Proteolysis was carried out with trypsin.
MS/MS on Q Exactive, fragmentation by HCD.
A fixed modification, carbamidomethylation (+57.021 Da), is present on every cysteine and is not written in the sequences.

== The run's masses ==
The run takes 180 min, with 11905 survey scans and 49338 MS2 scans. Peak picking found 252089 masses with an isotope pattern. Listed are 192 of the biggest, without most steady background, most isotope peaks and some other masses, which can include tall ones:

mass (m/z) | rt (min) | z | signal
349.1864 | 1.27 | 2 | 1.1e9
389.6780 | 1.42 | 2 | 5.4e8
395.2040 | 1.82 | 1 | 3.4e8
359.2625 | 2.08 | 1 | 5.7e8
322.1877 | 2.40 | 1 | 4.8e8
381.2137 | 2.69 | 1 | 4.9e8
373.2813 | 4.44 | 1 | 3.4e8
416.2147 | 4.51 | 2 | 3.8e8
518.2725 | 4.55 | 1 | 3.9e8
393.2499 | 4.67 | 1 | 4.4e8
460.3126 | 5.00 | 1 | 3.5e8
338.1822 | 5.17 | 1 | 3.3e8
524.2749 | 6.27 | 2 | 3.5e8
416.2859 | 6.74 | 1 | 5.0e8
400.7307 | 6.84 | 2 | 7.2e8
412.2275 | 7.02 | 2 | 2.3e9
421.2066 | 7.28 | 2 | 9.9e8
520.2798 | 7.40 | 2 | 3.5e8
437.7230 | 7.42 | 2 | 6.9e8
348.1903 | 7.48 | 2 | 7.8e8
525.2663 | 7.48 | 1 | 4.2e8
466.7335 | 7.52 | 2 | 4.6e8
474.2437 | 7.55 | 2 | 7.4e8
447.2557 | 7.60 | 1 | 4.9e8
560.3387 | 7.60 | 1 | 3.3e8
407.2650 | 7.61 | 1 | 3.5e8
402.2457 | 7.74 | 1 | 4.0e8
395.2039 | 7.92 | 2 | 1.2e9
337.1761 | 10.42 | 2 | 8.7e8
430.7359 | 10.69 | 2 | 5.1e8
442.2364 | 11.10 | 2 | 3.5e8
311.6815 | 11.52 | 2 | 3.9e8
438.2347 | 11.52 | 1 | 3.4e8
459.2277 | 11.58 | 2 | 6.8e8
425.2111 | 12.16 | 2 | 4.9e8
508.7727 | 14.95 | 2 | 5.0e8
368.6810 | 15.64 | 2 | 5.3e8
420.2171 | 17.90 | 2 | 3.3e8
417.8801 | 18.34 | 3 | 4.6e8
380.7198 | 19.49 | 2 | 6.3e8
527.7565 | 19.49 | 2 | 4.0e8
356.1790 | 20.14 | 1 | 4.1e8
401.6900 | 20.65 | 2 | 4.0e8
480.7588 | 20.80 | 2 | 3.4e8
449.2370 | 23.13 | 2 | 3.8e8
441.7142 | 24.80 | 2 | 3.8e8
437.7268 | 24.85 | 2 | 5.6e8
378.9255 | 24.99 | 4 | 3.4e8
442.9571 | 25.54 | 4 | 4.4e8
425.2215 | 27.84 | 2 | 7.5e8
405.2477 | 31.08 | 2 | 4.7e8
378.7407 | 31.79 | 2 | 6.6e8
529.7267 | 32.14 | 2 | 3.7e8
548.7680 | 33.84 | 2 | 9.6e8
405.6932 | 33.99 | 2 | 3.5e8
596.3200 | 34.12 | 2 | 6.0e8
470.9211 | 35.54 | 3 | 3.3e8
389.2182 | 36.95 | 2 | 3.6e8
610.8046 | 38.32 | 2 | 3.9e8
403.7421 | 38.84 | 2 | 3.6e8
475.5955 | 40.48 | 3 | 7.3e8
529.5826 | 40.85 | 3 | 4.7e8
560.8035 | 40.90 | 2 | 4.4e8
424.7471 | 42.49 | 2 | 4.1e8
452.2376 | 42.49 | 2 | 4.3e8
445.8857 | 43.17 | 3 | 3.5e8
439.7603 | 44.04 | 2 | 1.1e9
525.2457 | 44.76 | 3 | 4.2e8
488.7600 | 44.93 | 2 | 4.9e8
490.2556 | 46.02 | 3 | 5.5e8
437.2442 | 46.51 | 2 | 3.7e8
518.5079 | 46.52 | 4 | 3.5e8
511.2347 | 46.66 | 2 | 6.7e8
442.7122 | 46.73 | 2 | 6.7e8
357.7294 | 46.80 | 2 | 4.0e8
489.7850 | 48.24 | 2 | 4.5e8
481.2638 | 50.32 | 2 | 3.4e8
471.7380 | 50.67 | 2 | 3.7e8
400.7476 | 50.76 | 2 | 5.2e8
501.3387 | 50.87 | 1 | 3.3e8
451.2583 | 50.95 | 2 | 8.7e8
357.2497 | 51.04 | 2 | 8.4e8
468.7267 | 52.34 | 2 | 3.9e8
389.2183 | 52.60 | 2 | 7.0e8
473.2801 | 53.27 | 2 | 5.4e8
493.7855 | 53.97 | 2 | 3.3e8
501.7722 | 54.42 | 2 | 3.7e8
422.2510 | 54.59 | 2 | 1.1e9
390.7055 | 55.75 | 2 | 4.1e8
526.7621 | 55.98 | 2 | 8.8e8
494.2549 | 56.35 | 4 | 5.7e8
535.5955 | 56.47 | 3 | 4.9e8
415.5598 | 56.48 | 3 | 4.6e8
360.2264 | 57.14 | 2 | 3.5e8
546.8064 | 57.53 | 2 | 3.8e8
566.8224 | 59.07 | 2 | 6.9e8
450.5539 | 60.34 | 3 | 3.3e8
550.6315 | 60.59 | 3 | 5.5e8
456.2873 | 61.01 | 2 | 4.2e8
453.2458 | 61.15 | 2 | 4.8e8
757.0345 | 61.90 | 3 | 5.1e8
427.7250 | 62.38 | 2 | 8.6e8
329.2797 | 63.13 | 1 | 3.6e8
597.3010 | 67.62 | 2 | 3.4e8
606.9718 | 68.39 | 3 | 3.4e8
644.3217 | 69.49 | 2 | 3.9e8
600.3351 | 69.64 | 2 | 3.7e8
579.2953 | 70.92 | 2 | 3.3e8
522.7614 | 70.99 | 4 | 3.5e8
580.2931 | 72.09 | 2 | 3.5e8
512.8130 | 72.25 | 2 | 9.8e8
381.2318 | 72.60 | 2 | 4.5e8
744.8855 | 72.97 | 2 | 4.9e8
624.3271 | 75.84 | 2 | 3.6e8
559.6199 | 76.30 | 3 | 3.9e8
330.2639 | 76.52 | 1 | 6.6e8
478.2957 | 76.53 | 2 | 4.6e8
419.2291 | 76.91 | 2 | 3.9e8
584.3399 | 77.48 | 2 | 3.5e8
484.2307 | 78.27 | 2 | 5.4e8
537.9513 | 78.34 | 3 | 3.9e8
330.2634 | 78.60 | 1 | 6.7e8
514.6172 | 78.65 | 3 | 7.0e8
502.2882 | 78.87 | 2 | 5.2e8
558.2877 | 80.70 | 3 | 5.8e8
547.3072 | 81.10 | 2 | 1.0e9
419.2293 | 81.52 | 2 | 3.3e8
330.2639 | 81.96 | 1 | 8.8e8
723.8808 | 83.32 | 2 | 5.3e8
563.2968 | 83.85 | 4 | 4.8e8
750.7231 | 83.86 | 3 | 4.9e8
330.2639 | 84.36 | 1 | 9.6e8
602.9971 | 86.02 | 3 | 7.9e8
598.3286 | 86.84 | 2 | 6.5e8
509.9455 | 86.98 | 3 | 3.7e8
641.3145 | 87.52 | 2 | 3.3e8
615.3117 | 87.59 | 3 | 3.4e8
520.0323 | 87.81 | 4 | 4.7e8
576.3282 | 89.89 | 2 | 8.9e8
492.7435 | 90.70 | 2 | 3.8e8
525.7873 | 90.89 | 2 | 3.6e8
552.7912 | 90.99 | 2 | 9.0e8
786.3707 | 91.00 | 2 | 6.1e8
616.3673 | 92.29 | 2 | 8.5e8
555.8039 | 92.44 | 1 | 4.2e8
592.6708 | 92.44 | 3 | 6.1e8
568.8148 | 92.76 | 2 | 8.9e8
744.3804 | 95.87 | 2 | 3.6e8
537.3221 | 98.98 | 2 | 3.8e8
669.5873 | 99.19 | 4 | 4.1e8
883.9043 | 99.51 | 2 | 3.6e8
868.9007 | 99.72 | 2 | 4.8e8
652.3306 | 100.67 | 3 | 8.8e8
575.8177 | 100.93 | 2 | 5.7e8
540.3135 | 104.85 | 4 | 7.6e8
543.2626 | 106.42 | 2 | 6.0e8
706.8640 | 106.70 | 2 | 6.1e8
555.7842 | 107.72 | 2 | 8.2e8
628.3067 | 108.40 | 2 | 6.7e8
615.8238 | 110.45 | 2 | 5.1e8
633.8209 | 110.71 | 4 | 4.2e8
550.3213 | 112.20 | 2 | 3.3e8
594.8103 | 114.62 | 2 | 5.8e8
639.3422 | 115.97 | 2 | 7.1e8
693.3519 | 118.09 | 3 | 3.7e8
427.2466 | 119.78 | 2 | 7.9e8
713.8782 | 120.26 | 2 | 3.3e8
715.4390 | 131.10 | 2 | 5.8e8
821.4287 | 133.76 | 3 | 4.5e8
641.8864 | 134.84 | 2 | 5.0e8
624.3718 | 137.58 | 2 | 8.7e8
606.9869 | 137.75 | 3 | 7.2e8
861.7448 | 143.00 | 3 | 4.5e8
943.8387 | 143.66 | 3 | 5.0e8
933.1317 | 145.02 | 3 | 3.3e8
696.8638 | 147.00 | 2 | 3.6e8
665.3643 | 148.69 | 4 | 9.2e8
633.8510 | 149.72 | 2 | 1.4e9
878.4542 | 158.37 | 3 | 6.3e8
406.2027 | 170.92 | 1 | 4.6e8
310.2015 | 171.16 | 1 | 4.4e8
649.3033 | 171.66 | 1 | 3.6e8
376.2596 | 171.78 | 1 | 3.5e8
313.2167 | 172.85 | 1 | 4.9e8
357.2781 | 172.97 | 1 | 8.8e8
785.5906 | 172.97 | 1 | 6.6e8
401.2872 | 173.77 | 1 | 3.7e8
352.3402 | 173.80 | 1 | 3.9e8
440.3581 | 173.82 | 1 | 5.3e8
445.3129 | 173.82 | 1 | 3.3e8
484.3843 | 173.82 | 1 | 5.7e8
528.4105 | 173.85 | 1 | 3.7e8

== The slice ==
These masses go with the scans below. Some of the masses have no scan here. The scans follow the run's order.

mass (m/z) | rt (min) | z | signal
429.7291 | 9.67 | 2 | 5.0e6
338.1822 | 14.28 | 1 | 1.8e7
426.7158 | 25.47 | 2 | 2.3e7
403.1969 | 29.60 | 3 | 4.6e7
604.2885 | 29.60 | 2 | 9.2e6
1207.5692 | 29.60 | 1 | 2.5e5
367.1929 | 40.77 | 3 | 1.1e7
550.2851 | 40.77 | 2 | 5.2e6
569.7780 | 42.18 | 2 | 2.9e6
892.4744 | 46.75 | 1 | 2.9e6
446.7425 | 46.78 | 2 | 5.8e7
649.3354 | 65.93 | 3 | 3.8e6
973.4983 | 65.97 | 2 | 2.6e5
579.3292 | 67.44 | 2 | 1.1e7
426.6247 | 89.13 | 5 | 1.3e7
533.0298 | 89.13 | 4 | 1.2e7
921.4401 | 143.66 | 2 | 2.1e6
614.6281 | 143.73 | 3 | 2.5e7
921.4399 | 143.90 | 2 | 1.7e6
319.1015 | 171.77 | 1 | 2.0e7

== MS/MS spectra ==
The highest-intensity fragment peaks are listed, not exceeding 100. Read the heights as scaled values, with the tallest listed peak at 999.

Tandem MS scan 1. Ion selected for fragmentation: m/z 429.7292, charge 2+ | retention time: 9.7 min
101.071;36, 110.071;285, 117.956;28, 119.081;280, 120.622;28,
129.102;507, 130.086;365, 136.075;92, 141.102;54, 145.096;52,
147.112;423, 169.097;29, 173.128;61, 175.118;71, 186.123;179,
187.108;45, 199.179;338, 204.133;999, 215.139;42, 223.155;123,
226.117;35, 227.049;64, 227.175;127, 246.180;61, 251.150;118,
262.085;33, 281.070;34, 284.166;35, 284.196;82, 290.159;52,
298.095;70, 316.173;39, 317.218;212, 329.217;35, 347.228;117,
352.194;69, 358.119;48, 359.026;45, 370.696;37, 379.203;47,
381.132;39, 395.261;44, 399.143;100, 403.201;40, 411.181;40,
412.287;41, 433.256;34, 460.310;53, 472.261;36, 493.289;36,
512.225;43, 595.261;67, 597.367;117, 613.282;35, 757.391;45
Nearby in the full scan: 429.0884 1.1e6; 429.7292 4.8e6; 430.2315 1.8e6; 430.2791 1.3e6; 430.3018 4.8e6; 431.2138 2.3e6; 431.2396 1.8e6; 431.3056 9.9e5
Fragment annotation:
y1+: 147.112
y2+: 246.180
y3+: 347.228
y4+: 460.310
y5+: 597.367
y6+: 757.391
y6++: 379.203
b2+: 262.085
b3+: 399.143
b4+: 512.225
b5+: 613.282
y1-H2O+: 129.102
y1-NH3+: 130.086
y3-H2O+: 329.217
y6-NH3++: 370.696
b3-H2O+: 381.132
b5-H2O+: 595.261
internal HIT: 352.194
internal CHI: 411.181
immonium H: 110.071
Putative peptide: TCHITVK - 0.99

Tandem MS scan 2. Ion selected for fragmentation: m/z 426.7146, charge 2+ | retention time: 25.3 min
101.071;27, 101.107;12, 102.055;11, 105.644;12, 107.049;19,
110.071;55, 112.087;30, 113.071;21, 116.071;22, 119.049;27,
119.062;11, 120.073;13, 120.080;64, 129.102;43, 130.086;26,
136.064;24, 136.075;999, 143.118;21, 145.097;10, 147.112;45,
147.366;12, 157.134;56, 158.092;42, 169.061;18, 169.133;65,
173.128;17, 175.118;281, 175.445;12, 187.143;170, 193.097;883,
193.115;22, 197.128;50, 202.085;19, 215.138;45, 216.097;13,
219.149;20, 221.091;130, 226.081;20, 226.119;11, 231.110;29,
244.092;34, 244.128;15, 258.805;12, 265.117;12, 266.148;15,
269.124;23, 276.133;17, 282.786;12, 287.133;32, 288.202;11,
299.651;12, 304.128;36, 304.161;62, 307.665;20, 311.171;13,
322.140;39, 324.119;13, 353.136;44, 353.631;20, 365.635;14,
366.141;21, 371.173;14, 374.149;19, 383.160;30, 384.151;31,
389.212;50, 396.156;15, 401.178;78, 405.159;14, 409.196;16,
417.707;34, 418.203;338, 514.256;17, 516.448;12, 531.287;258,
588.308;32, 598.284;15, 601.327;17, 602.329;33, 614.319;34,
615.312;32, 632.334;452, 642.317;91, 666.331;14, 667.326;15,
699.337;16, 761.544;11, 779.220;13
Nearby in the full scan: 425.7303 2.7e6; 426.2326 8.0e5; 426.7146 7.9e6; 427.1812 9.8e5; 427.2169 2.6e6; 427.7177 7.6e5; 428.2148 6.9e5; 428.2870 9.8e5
Fragment annotation:
y1+: 175.118
y2+: 304.161
y3+: 418.203
y4+: 531.287
y4++: 266.148
y5+: 632.334
b2+: 221.091
b3+: 322.140
y1-NH3+: 158.092
y2-NH3+: 287.133
y3-NH3+: 401.178
y4-NH3+: 514.256
y5-H2O+: 614.319
y5-NH3+: 615.312
y5-H2O++: 307.665
b3-H2O+: 304.128
a2+: 193.097
p-H2O++: 417.707
internal TL-CO: 187.143
internal TL-H2O: 197.128
internal TL: 215.138
internal NE-CO: 216.097
internal NE-H2O: 226.081
internal NE: 244.092
internal YT: 265.117
immonium E: 102.055
immonium R-NH3: 112.087
immonium Y: 136.075
Putative peptide: GYTLNER - 0.85; anything else - 0.15

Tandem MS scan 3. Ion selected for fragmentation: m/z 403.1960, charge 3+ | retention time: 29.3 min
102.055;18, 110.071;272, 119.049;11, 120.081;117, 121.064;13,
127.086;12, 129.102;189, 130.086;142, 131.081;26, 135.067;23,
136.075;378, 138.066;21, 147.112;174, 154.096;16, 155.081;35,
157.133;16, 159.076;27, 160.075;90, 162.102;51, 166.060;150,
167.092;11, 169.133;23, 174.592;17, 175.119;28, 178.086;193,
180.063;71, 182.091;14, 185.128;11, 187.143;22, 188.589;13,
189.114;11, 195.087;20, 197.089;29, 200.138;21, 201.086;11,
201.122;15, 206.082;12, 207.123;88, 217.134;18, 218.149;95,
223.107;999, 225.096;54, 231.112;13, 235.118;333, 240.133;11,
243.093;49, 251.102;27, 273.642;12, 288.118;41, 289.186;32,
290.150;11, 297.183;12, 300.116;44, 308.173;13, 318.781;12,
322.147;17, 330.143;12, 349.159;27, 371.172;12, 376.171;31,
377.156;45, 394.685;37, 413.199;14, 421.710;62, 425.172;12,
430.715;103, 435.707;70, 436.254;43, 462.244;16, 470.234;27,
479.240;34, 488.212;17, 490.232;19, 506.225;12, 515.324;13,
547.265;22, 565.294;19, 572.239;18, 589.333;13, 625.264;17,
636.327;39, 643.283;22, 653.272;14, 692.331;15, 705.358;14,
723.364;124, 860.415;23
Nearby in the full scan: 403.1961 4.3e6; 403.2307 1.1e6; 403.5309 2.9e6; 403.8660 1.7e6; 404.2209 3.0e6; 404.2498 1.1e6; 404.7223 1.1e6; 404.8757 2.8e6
Fragment annotation:
y1+: 147.112
y2+: 218.149
y3+: 289.186
y4+: 436.254
y5+: 565.294
y6+: 636.327
y7+: 723.364
y8+: 860.415
y8++: 430.715
y9++: 479.240
b2+: 251.102
b5+: 572.239
b6+: 643.283
b6++: 322.147
y1-H2O+: 129.102
y1-NH3+: 130.086
y2-H2O+: 200.138
y2-NH3+: 201.122
y7-H2O+: 705.358
y8-H2O++: 421.710
y9-H2O++: 470.234
b3-H2O+: 330.143
b6-H2O+: 625.264
a2+: 223.107
internal SA-CO: 131.081
internal SA: 159.076
internal AE: 201.086
internal PH-CO: 207.123
internal HS: 225.096
internal PH: 235.118
internal SAE: 288.118
internal FAA: 290.150
immonium E: 102.055
immonium H: 110.071
immonium F: 120.081
immonium Y: 136.075
Putative peptide: SYPHSAEFAAK - 0.99

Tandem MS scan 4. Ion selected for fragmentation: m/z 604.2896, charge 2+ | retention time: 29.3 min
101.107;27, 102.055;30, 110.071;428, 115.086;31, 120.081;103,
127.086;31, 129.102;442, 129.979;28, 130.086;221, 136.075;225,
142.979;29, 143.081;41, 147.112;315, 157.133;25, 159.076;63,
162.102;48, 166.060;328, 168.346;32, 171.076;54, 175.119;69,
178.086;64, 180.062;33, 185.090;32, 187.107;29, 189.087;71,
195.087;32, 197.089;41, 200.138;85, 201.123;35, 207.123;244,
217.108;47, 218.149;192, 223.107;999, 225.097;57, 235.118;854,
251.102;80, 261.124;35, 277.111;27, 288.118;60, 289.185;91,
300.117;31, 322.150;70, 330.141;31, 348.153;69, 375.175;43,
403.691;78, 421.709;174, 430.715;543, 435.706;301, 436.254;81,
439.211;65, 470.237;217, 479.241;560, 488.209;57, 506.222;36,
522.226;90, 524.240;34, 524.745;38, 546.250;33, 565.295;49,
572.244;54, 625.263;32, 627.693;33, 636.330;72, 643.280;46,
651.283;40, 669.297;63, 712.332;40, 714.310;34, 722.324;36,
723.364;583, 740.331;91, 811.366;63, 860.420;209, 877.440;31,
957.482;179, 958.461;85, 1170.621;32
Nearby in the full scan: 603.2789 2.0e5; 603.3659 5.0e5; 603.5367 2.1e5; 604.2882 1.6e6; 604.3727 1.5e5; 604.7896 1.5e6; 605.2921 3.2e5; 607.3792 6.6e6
Same neutral mass as scan 3, in a different charge state and at about the same time. Recurring here: that scan's y3+, y4+, y5+, y6+, y7+, y8+, y8++ and y9++.
Fragment annotation:
y1+: 147.112
y2+: 218.149
y3+: 289.185
y4+: 436.254
y5+: 565.295
y6+: 636.330
y7+: 723.364
y8+: 860.420
y8++: 430.715
y9+: 957.482
y9++: 479.241
b2+: 251.102
b3+: 348.153
b5+: 572.244
b6+: 643.280
y1-H2O+: 129.102
y1-NH3+: 130.086
y2-H2O+: 200.138
y2-NH3+: 201.123
y8-H2O++: 421.709
y9-H2O++: 470.237
b3-H2O+: 330.141
b10-H2O++: 522.226
a2+: 223.107
internal AA-CO: 115.086
internal AA: 143.081
internal SA: 159.076
internal PH-CO: 207.123
internal HS: 225.097
internal PH: 235.118
internal YP: 261.124
internal SAE: 288.118
internal PHS: 322.150
internal PHSAEF: 669.297
immonium K: 101.107
immonium E: 102.055
immonium H: 110.071
immonium F: 120.081
immonium Y: 136.075
Putative peptide: SYPHSAEFAAK - 0.99

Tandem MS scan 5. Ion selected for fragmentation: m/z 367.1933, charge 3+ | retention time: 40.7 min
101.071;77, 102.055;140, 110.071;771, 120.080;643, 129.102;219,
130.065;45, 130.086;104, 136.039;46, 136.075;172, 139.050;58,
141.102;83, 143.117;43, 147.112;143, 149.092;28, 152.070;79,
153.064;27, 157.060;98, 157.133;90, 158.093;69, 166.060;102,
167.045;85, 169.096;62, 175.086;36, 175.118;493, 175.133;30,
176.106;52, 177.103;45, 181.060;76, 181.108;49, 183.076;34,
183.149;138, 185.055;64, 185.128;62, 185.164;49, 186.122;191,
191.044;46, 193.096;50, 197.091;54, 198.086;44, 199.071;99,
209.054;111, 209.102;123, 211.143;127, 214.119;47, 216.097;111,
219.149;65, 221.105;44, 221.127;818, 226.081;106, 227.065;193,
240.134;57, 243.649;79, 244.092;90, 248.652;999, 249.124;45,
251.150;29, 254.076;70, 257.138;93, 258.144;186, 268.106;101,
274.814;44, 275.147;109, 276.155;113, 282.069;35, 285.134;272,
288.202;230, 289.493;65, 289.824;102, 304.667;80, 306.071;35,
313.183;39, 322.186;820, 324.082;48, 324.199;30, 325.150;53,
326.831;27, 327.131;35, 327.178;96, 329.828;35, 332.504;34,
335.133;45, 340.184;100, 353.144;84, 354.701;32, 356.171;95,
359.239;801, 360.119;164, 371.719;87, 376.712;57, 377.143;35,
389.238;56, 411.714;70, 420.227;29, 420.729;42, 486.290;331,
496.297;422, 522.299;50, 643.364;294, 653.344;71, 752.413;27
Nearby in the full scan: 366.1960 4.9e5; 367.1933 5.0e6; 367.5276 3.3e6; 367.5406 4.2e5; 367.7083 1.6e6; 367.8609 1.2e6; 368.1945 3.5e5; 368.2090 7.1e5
Fragment annotation:
y1+: 175.118
y2+: 288.202
y3+: 359.239
y4+: 496.297
y4++: 248.652
y5+: 643.364
y5++: 322.186
y6++: 371.719
b2+: 244.092
y1-NH3+: 158.093
y7-NH3++: 420.227
b2-H2O+: 226.081
b2-NH3+: 227.065
a2+: 216.097
internal AI-CO: 157.133
internal HA-CO: 181.108
internal AI: 185.128
internal NV-CO: 186.122
internal HA: 209.102
internal NV: 214.119
internal FH-CO: 257.138
internal FH: 285.134
internal FHA: 356.171
immonium E: 102.055
immonium H: 110.071
immonium F: 120.080
Putative peptide: NENVFHAIR - 0.99

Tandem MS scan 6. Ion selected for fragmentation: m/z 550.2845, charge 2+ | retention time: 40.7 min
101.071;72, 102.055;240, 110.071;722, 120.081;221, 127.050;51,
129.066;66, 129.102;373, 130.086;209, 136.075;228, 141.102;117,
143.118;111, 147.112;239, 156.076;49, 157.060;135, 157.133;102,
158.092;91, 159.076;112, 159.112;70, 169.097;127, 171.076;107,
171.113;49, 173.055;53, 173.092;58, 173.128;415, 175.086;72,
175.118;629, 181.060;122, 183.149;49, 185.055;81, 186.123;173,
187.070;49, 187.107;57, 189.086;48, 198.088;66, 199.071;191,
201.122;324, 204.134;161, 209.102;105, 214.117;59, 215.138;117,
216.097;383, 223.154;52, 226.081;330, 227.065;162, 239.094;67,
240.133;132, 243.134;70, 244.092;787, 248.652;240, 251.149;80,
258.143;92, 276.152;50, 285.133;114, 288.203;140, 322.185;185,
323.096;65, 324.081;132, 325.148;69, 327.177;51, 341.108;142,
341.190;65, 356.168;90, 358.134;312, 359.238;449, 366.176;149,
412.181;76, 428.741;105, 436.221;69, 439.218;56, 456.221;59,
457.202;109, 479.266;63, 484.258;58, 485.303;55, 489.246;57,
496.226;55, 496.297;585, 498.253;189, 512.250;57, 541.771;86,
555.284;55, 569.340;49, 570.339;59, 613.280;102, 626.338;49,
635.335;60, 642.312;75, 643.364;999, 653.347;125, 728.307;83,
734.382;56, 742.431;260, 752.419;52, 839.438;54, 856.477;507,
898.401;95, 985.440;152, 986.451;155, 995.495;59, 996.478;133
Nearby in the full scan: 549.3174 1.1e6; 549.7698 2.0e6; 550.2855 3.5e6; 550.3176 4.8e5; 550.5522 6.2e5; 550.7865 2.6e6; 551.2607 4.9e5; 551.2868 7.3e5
The same neutral mass as scan 5, at another charge and at about the same time. The peaks in common include scan 5's b2+, y1+, y2+, y3+, y4+, y4++, y5+ and y5++.
Fragment annotation:
y1+: 175.118
y2+: 288.203
y3+: 359.238
y4+: 496.297
y4++: 248.652
y5+: 643.364
y5++: 322.185
y6+: 742.431
y7+: 856.477
y7++: 428.741
b2+: 244.092
b3+: 358.134
b4+: 457.202
y1-NH3+: 158.092
y4-NH3+: 479.266
y5-NH3+: 626.338
y8-H2O++: 484.258
b2-H2O+: 226.081
b2-NH3+: 227.065
b3-NH3+: 341.108
a2+: 216.097
p-NH3++: 541.771
internal NV-CO: 186.123
internal HA: 209.102
internal NV: 214.117
internal FH: 285.133
internal FHA: 356.168
immonium E: 102.055
immonium H: 110.071
immonium F: 120.081
Putative peptide: NENVFHAIR - 0.99

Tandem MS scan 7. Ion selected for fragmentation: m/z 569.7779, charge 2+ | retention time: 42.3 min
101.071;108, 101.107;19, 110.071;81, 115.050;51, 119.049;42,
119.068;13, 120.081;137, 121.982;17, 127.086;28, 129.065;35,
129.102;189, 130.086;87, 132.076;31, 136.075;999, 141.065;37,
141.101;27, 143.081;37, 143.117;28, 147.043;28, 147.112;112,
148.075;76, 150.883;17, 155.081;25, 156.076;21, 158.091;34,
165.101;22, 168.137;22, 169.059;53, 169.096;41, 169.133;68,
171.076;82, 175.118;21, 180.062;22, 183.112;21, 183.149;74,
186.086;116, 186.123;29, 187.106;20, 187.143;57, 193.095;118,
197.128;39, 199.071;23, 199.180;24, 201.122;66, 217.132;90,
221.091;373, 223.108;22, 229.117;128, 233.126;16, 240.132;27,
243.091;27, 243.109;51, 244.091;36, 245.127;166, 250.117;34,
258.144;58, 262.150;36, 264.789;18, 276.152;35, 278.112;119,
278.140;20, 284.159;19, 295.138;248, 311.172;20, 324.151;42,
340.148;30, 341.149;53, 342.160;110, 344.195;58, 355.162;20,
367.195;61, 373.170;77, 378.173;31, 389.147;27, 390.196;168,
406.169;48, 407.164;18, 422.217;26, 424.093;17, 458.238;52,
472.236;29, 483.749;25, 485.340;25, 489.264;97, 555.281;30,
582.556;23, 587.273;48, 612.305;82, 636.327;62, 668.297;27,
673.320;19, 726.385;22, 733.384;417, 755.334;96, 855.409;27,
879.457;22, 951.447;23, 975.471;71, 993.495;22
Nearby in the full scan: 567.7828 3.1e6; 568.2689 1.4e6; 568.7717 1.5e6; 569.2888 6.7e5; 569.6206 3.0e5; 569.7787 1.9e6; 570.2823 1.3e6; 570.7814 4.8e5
Fragment annotation:
y1+: 147.112
y2+: 276.152
y3+: 390.196
y4+: 489.264
y5+: 636.327
y6+: 733.384
y6++: 367.195
b2+: 221.091
b3+: 278.112
b4+: 406.169
y1-H2O+: 129.102
y1-NH3+: 130.086
y2-H2O+: 258.144
y3-NH3+: 373.170
y4-NH3+: 472.236
y7-H2O++: 422.217
b4-NH3+: 389.147
a2+: 193.095
a3+: 250.117
a4+: 378.173
internal GG: 115.050
internal GQ-CO: 158.091
internal GQ: 186.086
internal PF-CO: 217.132
internal GGQ: 243.109
internal NE: 244.091
internal PF: 245.127
internal PFV: 344.195
internal PFVN: 458.238
immonium Q: 101.071
immonium K: 101.107
immonium F: 120.081
immonium Y: 136.075
Putative peptide: YGGQPFVNEK - 0.99

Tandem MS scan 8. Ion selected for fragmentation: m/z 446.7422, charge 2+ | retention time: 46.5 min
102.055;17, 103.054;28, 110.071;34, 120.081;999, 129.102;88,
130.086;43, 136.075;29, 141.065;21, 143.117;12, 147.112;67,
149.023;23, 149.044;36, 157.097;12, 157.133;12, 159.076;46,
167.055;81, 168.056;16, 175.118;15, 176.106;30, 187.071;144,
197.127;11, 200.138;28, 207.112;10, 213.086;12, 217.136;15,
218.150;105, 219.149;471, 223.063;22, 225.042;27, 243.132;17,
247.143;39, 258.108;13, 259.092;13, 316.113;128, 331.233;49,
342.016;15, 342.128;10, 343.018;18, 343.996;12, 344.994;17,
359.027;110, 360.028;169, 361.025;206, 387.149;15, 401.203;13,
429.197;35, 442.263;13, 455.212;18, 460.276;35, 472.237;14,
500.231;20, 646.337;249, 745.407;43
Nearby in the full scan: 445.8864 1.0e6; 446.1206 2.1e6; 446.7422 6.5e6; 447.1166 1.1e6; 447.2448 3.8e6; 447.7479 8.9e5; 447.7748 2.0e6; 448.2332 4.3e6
Fragment annotation:
y1+: 147.112
y2+: 218.150
y3+: 331.233
y4+: 460.276
y6+: 646.337
y7+: 745.407
b2+: 247.143
y1-H2O+: 129.102
y1-NH3+: 130.086
y2-H2O+: 200.138
y4-H2O+: 442.263
a2+: 219.149
internal VG: 157.097
internal GE-CO: 159.076
internal GE: 187.071
internal EL: 243.132
internal EE: 259.092
internal GEE: 316.113
internal GEEL: 429.197
immonium E: 102.055
immonium F: 120.081
Putative peptide: FVGEELAK - 0.99

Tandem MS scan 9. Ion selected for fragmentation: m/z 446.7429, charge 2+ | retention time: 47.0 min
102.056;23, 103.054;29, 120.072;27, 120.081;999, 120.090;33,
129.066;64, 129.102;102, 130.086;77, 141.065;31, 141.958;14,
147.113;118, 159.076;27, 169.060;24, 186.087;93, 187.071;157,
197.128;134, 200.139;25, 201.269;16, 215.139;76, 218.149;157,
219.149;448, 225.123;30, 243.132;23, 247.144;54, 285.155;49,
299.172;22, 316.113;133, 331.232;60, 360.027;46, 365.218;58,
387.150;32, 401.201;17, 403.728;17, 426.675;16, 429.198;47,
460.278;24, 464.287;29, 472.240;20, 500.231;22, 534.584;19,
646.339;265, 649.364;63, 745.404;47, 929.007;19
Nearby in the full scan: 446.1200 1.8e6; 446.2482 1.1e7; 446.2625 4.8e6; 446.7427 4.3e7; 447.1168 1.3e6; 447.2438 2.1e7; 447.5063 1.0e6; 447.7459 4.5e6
The same precursor as scan 8. Shared peaks include scan 8's b2+, y1+, y2+, y3+, y4+, y6+ and y7+.
Fragment annotation:
y1+: 147.113
y2+: 218.149
y3+: 331.232
y4+: 460.278
y6+: 646.339
y7+: 745.404
b2+: 247.144
y1-H2O+: 129.102
y1-NH3+: 130.086
y2-H2O+: 200.139
a2+: 219.149
internal GE-CO: 159.076
internal GE-H2O: 169.060
internal GE: 187.071
internal EL-CO: 215.139
internal EL-H2O: 225.123
internal EL: 243.132
internal GEE: 316.113
internal GEEL: 429.198
immonium E: 102.056
immonium F: 120.081
Putative peptide: FVGEELAK - 0.99

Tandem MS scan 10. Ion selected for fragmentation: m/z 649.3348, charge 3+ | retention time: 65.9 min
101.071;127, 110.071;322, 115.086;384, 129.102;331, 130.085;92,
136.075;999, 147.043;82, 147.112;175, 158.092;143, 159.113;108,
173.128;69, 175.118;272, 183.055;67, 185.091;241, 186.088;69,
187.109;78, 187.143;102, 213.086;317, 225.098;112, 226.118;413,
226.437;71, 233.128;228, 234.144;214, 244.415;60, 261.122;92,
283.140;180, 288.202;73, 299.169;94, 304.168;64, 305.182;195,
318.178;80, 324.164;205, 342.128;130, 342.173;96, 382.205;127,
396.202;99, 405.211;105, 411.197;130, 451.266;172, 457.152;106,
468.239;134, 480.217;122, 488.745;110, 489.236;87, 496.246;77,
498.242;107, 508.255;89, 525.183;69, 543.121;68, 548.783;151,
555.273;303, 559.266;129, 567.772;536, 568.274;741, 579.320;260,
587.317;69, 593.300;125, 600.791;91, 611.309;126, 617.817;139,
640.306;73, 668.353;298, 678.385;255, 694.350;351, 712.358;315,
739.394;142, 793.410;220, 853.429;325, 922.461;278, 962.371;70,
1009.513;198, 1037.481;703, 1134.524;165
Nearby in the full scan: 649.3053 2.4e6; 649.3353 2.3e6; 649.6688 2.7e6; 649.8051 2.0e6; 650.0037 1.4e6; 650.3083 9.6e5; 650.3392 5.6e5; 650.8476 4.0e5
Fragment annotation:
y1+: 147.112
y2+: 234.144
y3+: 305.182
y4+: 468.239
y5+: 555.273
y6+: 668.353
y7+: 739.394
y8+: 853.429
y10+: 1009.513
y12++: 617.817
b2+: 187.109
b3+: 324.164
b4+: 411.197
b6+: 611.309
b7+: 712.358
b8++: 405.211
y1-H2O+: 129.102
y1-NH3+: 130.085
b5-H2O+: 480.217
b6-H2O+: 593.300
b7-H2O+: 694.350
b8-H2O++: 396.202
b10-H2O++: 488.745
b10-NH3++: 489.236
a2+: 159.113
internal PQG: 283.140
internal NAI: 299.169
internal GVNA: 342.173
internal PQGV: 382.205
internal PQGVN: 496.246
immonium Q: 101.071
immonium H: 110.071
immonium Y: 136.075
Putative peptide: SVHSSLTPQGVNAISYASK - 0.99
Probable second peptide in the scan: YPDEDVQYIR/2 at m/z 649.30, with y1+ 175.118, b2+ 261.122, y2+ 288.202, y3+ 451.266, y4+ 579.320, y5+ 678.385, y6+ 793.410, y7+ 922.461, y8+ 1037.481

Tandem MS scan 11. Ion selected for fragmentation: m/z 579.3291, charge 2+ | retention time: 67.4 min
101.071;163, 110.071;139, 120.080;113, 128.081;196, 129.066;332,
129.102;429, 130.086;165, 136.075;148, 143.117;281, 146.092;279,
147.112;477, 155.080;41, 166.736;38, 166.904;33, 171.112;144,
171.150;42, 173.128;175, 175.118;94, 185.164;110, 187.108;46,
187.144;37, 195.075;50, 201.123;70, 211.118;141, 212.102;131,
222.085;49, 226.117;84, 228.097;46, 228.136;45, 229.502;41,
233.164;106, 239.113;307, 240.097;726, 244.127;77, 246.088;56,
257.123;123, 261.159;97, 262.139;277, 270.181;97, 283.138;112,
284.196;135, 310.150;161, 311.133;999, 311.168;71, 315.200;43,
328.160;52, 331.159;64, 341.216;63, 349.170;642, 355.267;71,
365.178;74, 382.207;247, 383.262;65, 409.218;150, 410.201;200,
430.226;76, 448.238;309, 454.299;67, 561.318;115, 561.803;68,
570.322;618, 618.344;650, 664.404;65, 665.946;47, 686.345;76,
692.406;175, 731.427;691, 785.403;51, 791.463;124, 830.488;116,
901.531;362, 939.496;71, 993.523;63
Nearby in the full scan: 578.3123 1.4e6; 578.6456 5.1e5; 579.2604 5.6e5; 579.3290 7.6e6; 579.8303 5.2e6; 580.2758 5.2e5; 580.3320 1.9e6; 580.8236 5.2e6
Fragment annotation:
y1+: 147.112
y2+: 262.139
y3+: 349.170
y4+: 448.238
y5+: 561.318
y6+: 618.344
y7+: 731.427
y8+: 830.488
y9+: 901.531
b2+: 257.123
b3+: 328.160
y1-H2O+: 129.102
y1-NH3+: 130.086
y2-H2O+: 244.127
y3-H2O+: 331.159
y4-H2O+: 430.226
b2-H2O+: 239.113
b2-NH3+: 240.097
b3-H2O+: 310.150
b3-NH3+: 311.133
b4-H2O+: 409.218
b4-NH3+: 410.201
b7-H2O+: 692.406
b10-H2O+: 993.523
a1+: 101.071
p-H2O++: 570.322
internal AV-CO: 143.117
internal AV: 171.112
internal VS: 187.108
internal VLG: 270.181
internal AVL: 284.196
internal AVLG: 341.216
internal VLGL: 383.262
Putative peptide: QQAVLGLVSDK - 0.99

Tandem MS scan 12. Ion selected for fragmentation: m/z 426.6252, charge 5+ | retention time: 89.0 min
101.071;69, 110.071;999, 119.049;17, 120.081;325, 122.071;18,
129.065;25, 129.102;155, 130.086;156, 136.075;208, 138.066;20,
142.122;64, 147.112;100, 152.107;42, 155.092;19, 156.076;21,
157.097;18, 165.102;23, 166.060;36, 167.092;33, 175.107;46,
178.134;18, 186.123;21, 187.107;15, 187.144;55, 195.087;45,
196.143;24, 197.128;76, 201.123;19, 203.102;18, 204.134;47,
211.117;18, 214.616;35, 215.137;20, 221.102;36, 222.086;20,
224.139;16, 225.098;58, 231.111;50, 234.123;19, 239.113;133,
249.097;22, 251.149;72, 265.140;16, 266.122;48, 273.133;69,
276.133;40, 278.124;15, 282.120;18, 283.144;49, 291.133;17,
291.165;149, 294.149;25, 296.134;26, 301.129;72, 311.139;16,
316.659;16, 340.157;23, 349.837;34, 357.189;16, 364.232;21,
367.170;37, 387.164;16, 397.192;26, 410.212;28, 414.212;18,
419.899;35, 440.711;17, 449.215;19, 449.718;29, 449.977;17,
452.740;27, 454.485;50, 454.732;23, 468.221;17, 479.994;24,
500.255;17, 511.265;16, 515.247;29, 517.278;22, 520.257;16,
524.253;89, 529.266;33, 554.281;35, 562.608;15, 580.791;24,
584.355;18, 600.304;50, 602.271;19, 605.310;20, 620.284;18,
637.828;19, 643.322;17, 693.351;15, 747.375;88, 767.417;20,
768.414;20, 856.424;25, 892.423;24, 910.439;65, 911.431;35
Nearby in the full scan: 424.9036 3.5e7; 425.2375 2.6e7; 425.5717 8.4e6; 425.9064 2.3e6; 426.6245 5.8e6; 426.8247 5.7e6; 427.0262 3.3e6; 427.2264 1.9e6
Fragment annotation:
y1+: 147.112
y2+: 204.134
y3+: 291.165
y4++: 214.616
y5+: 529.266
y5++: 265.140
y6+: 600.304
y7+: 747.375
y8+: 910.439
y9++: 524.253
y9+++: 349.837
y10++: 580.791
y15+++: 605.310
b2+: 215.137
b7+: 856.424
y1-H2O+: 129.102
y1-NH3+: 130.086
y2-H2O+: 186.123
y2-NH3+: 187.107
y4-H2O+: 410.212
y5-H2O+: 511.265
y8-H2O+: 892.423
y9-H2O++: 515.247
b2-H2O+: 197.128
a2+: 187.144
internal TT-CO: 175.107
internal TT: 203.102
internal TH-CO: 211.117
internal TH-H2O: 221.102
internal HS: 225.098
internal TH: 239.113
internal LH: 251.149
internal HQ: 266.122
internal HY-CO: 273.133
internal QF: 276.133
internal HSG: 282.120
internal YF-CO: 283.144
internal HY: 301.129
internal YF: 311.139
internal TTH: 340.157
internal LLH: 364.232
internal THQ: 367.170
internal LHY: 414.212
internal TTHQ: 468.221
internal QFQL: 517.278
immonium Q: 101.071
immonium H: 110.071
immonium F: 120.081
immonium Y: 136.075
Putative peptide: LTTHQFQLLHYFATHSGK - 0.99

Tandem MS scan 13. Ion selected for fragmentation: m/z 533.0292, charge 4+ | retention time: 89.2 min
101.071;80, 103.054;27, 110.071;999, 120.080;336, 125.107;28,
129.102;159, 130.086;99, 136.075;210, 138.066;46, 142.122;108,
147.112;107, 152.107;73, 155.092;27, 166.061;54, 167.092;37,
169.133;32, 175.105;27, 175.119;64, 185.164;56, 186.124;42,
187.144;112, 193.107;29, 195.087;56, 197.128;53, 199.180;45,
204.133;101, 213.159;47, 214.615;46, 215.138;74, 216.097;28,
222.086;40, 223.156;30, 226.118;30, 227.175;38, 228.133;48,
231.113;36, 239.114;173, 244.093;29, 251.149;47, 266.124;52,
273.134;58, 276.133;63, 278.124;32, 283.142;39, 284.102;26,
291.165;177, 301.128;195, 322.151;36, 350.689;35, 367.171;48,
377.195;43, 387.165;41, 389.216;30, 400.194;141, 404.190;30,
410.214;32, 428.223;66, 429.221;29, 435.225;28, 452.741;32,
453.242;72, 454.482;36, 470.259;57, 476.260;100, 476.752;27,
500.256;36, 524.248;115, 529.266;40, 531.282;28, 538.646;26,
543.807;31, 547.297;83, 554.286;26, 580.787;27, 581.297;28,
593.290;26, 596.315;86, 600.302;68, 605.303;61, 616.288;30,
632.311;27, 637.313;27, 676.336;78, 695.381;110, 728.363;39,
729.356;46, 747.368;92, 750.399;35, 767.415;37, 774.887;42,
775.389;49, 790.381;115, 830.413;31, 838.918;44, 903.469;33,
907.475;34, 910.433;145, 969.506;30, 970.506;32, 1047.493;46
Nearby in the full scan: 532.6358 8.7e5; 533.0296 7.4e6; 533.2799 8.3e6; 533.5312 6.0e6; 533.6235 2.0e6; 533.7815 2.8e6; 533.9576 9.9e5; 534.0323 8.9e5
Same neutral mass as scan 12, at another charge and at about the same time. Recurring here: that scan's y4++, y5+, y6+, y7+, y8+, y9++, y10++ and y15+++.
Fragment annotation:
y1+: 147.112
y2+: 204.133
y3+: 291.165
y4+: 428.223
y4++: 214.615
y5+: 529.266
y6+: 600.302
y7+: 747.368
y8+: 910.433
y9+: 1047.493
y9++: 524.248
y10++: 580.787
y13++: 774.887
y14++: 838.918
y15+++: 605.303
b2+: 215.138
b4+: 453.242
b5+: 581.297
b6+: 728.363
b8+: 969.506
y1-H2O+: 129.102
y1-NH3+: 130.086
y2-H2O+: 186.124
y4-H2O+: 410.214
y7-H2O+: 729.356
y14-NH3++: 830.413
b2-H2O+: 197.128
b4-H2O+: 435.225
b8-H2O++: 476.260
b8-NH3++: 476.752
a2+: 187.144
internal LL-CO: 199.180
internal LL: 227.175
internal LH: 251.149
internal HQ: 266.124
internal HY-CO: 273.134
internal QF: 276.133
internal HY: 301.128
internal THQ: 367.171
internal FQL: 389.216
internal QFQ: 404.190
immonium Q: 101.071
immonium H: 110.071
immonium F: 120.080
immonium Y: 136.075
y13++ M+1: 775.389
b8+ M+1: 970.506
Putative peptide: LTTHQFQLLHYFATHSGK - 0.99

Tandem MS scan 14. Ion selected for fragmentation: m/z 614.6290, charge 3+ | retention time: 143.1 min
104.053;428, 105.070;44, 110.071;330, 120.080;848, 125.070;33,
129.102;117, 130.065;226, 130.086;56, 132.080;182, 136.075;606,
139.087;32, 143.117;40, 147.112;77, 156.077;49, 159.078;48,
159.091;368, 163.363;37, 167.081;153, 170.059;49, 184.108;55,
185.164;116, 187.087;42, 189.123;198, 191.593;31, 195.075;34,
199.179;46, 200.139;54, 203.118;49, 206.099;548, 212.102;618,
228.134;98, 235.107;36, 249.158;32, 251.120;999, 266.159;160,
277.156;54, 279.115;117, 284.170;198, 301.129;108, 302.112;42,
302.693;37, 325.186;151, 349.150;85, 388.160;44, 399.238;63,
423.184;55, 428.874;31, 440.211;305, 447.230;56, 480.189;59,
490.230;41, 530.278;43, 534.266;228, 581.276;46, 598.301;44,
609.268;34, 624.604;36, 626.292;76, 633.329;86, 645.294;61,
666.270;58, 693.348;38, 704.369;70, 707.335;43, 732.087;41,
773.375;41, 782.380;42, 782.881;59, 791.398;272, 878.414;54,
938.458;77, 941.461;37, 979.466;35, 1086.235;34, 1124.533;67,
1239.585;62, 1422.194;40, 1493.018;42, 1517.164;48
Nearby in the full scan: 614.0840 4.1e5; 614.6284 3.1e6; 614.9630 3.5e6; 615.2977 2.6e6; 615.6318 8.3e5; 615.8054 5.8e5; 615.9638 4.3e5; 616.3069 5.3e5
Fragment annotation:
y1+: 147.112
y2+: 284.170
y3+: 447.230
y4+: 534.266
y5+: 633.329
y6+: 704.369
y7+: 791.398
y8+: 938.458
y9+: 1124.533
y10+: 1239.585
y13++: 782.380
b2+: 279.115
y1-H2O+: 129.102
y1-NH3+: 130.086
y2-H2O+: 266.159
y13-H2O++: 773.375
a2+: 251.120
internal PN-CO: 184.108
internal NL-CO: 200.139
internal PN: 212.102
internal NL: 228.134
internal FS: 235.107
internal YH: 301.129
internal DW: 302.112
internal PNL: 325.186
internal SYH: 388.160
internal PNLD: 440.211
internal PNLDW: 626.292
immonium M: 104.053
immonium H: 110.071
immonium F: 120.080
immonium Y: 136.075
immonium W: 159.091
y13++ M+1: 782.881
Putative peptide: MFPNLDWFSAVSYHK - 0.99

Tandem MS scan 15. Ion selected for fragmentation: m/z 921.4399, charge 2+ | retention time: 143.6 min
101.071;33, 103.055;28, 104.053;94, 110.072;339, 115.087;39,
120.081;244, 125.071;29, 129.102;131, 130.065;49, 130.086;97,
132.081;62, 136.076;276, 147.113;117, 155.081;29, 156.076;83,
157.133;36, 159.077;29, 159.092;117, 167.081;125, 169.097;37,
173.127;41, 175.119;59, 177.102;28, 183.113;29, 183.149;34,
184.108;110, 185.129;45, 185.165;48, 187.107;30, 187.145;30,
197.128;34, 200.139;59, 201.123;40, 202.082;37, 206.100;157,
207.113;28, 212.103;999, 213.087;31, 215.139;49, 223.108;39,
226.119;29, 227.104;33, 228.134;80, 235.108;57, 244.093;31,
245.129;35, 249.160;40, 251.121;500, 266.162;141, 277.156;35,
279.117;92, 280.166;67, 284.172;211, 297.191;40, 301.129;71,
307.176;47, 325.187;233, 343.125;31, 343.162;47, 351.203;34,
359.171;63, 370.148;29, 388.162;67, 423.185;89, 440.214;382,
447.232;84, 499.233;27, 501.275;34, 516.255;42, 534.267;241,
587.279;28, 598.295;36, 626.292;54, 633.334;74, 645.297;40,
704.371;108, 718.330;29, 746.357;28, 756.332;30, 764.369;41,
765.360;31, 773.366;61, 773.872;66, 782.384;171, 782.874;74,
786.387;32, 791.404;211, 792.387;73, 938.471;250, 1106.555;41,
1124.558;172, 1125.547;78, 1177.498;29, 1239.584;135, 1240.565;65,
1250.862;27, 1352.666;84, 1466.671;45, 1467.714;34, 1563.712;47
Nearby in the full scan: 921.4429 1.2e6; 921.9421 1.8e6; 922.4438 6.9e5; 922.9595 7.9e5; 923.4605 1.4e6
The same neutral mass as scan 14, at another charge and at about the same time. Shared peaks include that scan's y4+, y5+, y6+, y7+, y8+, y9+, y10+ and y13++.
Fragment annotation:
y1+: 147.113
y2+: 284.172
y3+: 447.232
y4+: 534.267
y5+: 633.334
y6+: 704.371
y7+: 791.404
y8+: 938.471
y9+: 1124.558
y10+: 1239.584
y11+: 1352.666
y13++: 782.384
b2+: 279.117
b6+: 718.330
y1-H2O+: 129.102
y1-NH3+: 130.086
y2-H2O+: 266.162
y4-H2O+: 516.255
y9-H2O+: 1106.555
y13-NH3++: 773.872
a2+: 251.121
internal SA: 159.077
internal VS-H2O: 169.097
internal PN-CO: 184.108
internal VS: 187.107
internal NL-CO: 200.139
internal FS-CO: 207.113
internal PN: 212.103
internal NL: 228.134
internal FS: 235.108
internal FP: 245.129
internal YH: 301.129
internal PNL: 325.187
internal NLD: 343.162
internal FPN: 359.171
internal SYH-H2O: 370.148
internal SYH: 388.162
internal PNLD: 440.214
internal PNLDW: 626.292
internal PNLDWF: 773.366
immonium M: 104.053
immonium H: 110.072
immonium F: 120.081
immonium Y: 136.076
immonium W: 159.092
Putative peptide: MFPNLDWFSAVSYHK - 0.99

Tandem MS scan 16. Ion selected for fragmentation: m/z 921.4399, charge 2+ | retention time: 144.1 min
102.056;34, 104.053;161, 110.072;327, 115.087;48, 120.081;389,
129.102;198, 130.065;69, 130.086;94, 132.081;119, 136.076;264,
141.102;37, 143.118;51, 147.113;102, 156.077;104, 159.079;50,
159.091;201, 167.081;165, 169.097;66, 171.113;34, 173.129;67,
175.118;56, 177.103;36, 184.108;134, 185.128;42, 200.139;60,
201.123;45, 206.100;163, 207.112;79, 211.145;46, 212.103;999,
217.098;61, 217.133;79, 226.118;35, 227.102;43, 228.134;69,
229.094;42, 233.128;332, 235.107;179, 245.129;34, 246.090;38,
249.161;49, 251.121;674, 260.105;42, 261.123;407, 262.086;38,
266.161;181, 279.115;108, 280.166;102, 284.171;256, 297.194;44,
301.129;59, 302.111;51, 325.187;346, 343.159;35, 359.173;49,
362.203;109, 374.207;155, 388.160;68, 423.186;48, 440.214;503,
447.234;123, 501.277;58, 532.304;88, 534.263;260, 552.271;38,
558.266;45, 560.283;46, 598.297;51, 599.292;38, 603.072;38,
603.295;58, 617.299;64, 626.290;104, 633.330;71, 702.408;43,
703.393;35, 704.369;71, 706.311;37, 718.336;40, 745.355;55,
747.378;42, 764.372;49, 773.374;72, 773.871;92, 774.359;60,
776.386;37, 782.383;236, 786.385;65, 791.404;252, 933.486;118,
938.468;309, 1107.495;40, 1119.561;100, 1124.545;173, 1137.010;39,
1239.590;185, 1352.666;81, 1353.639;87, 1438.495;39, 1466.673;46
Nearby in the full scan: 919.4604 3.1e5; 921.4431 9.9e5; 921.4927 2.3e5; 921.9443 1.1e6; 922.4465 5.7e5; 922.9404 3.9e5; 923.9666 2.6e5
The same precursor as scan 15. Recurring here: that scan's y5+, y6+, y7+, y8+, y9+, y10+, y11+ and y13++.
Fragment annotation:
y1+: 147.113
y2+: 284.171
y3+: 447.234
y4+: 534.263
y5+: 633.330
y6+: 704.369
y7+: 791.404
y8+: 938.468
y9+: 1124.545
y10+: 1239.590
y11+: 1352.666
y13++: 782.383
b2+: 279.115
b5+: 603.295
b6+: 718.336
y1-H2O+: 129.102
y1-NH3+: 130.086
y2-H2O+: 266.161
y13-H2O++: 773.374
y13-NH3++: 773.871
a2+: 251.121
internal PNL: 325.187
internal NLD: 343.159
internal FPN: 359.173
internal SYH: 388.160
internal PNLD: 440.214
internal PNLDW: 626.290
immonium M: 104.053
immonium H: 110.072
immonium F: 120.081
immonium Y: 136.076
immonium W: 159.091
Putative peptide: MFPNLDWFSAVSYHK - 0.99

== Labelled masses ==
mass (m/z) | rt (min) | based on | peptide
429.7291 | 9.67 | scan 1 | TCHITVK
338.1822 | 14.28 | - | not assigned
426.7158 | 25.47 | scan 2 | GYTLNER
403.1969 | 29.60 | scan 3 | SYPHSAEFAAK
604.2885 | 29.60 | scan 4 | SYPHSAEFAAK
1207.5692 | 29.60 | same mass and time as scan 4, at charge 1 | SYPHSAEFAAK
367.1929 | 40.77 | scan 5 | NENVFHAIR
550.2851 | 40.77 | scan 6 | NENVFHAIR
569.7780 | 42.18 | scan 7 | YGGQPFVNEK
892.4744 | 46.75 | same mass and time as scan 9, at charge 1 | FVGEELAK
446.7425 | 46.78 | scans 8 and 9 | FVGEELAK
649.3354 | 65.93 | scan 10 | SVHSSLTPQGVNAISYASK
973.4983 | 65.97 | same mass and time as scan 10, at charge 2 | SVHSSLTPQGVNAISYASK
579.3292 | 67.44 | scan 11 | QQAVLGLVSDK
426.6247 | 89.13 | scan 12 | LTTHQFQLLHYFATHSGK
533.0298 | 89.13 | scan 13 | LTTHQFQLLHYFATHSGK
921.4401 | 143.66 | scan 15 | MFPNLDWFSAVSYHK
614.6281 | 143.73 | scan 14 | MFPNLDWFSAVSYHK
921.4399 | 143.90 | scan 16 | MFPNLDWFSAVSYHK
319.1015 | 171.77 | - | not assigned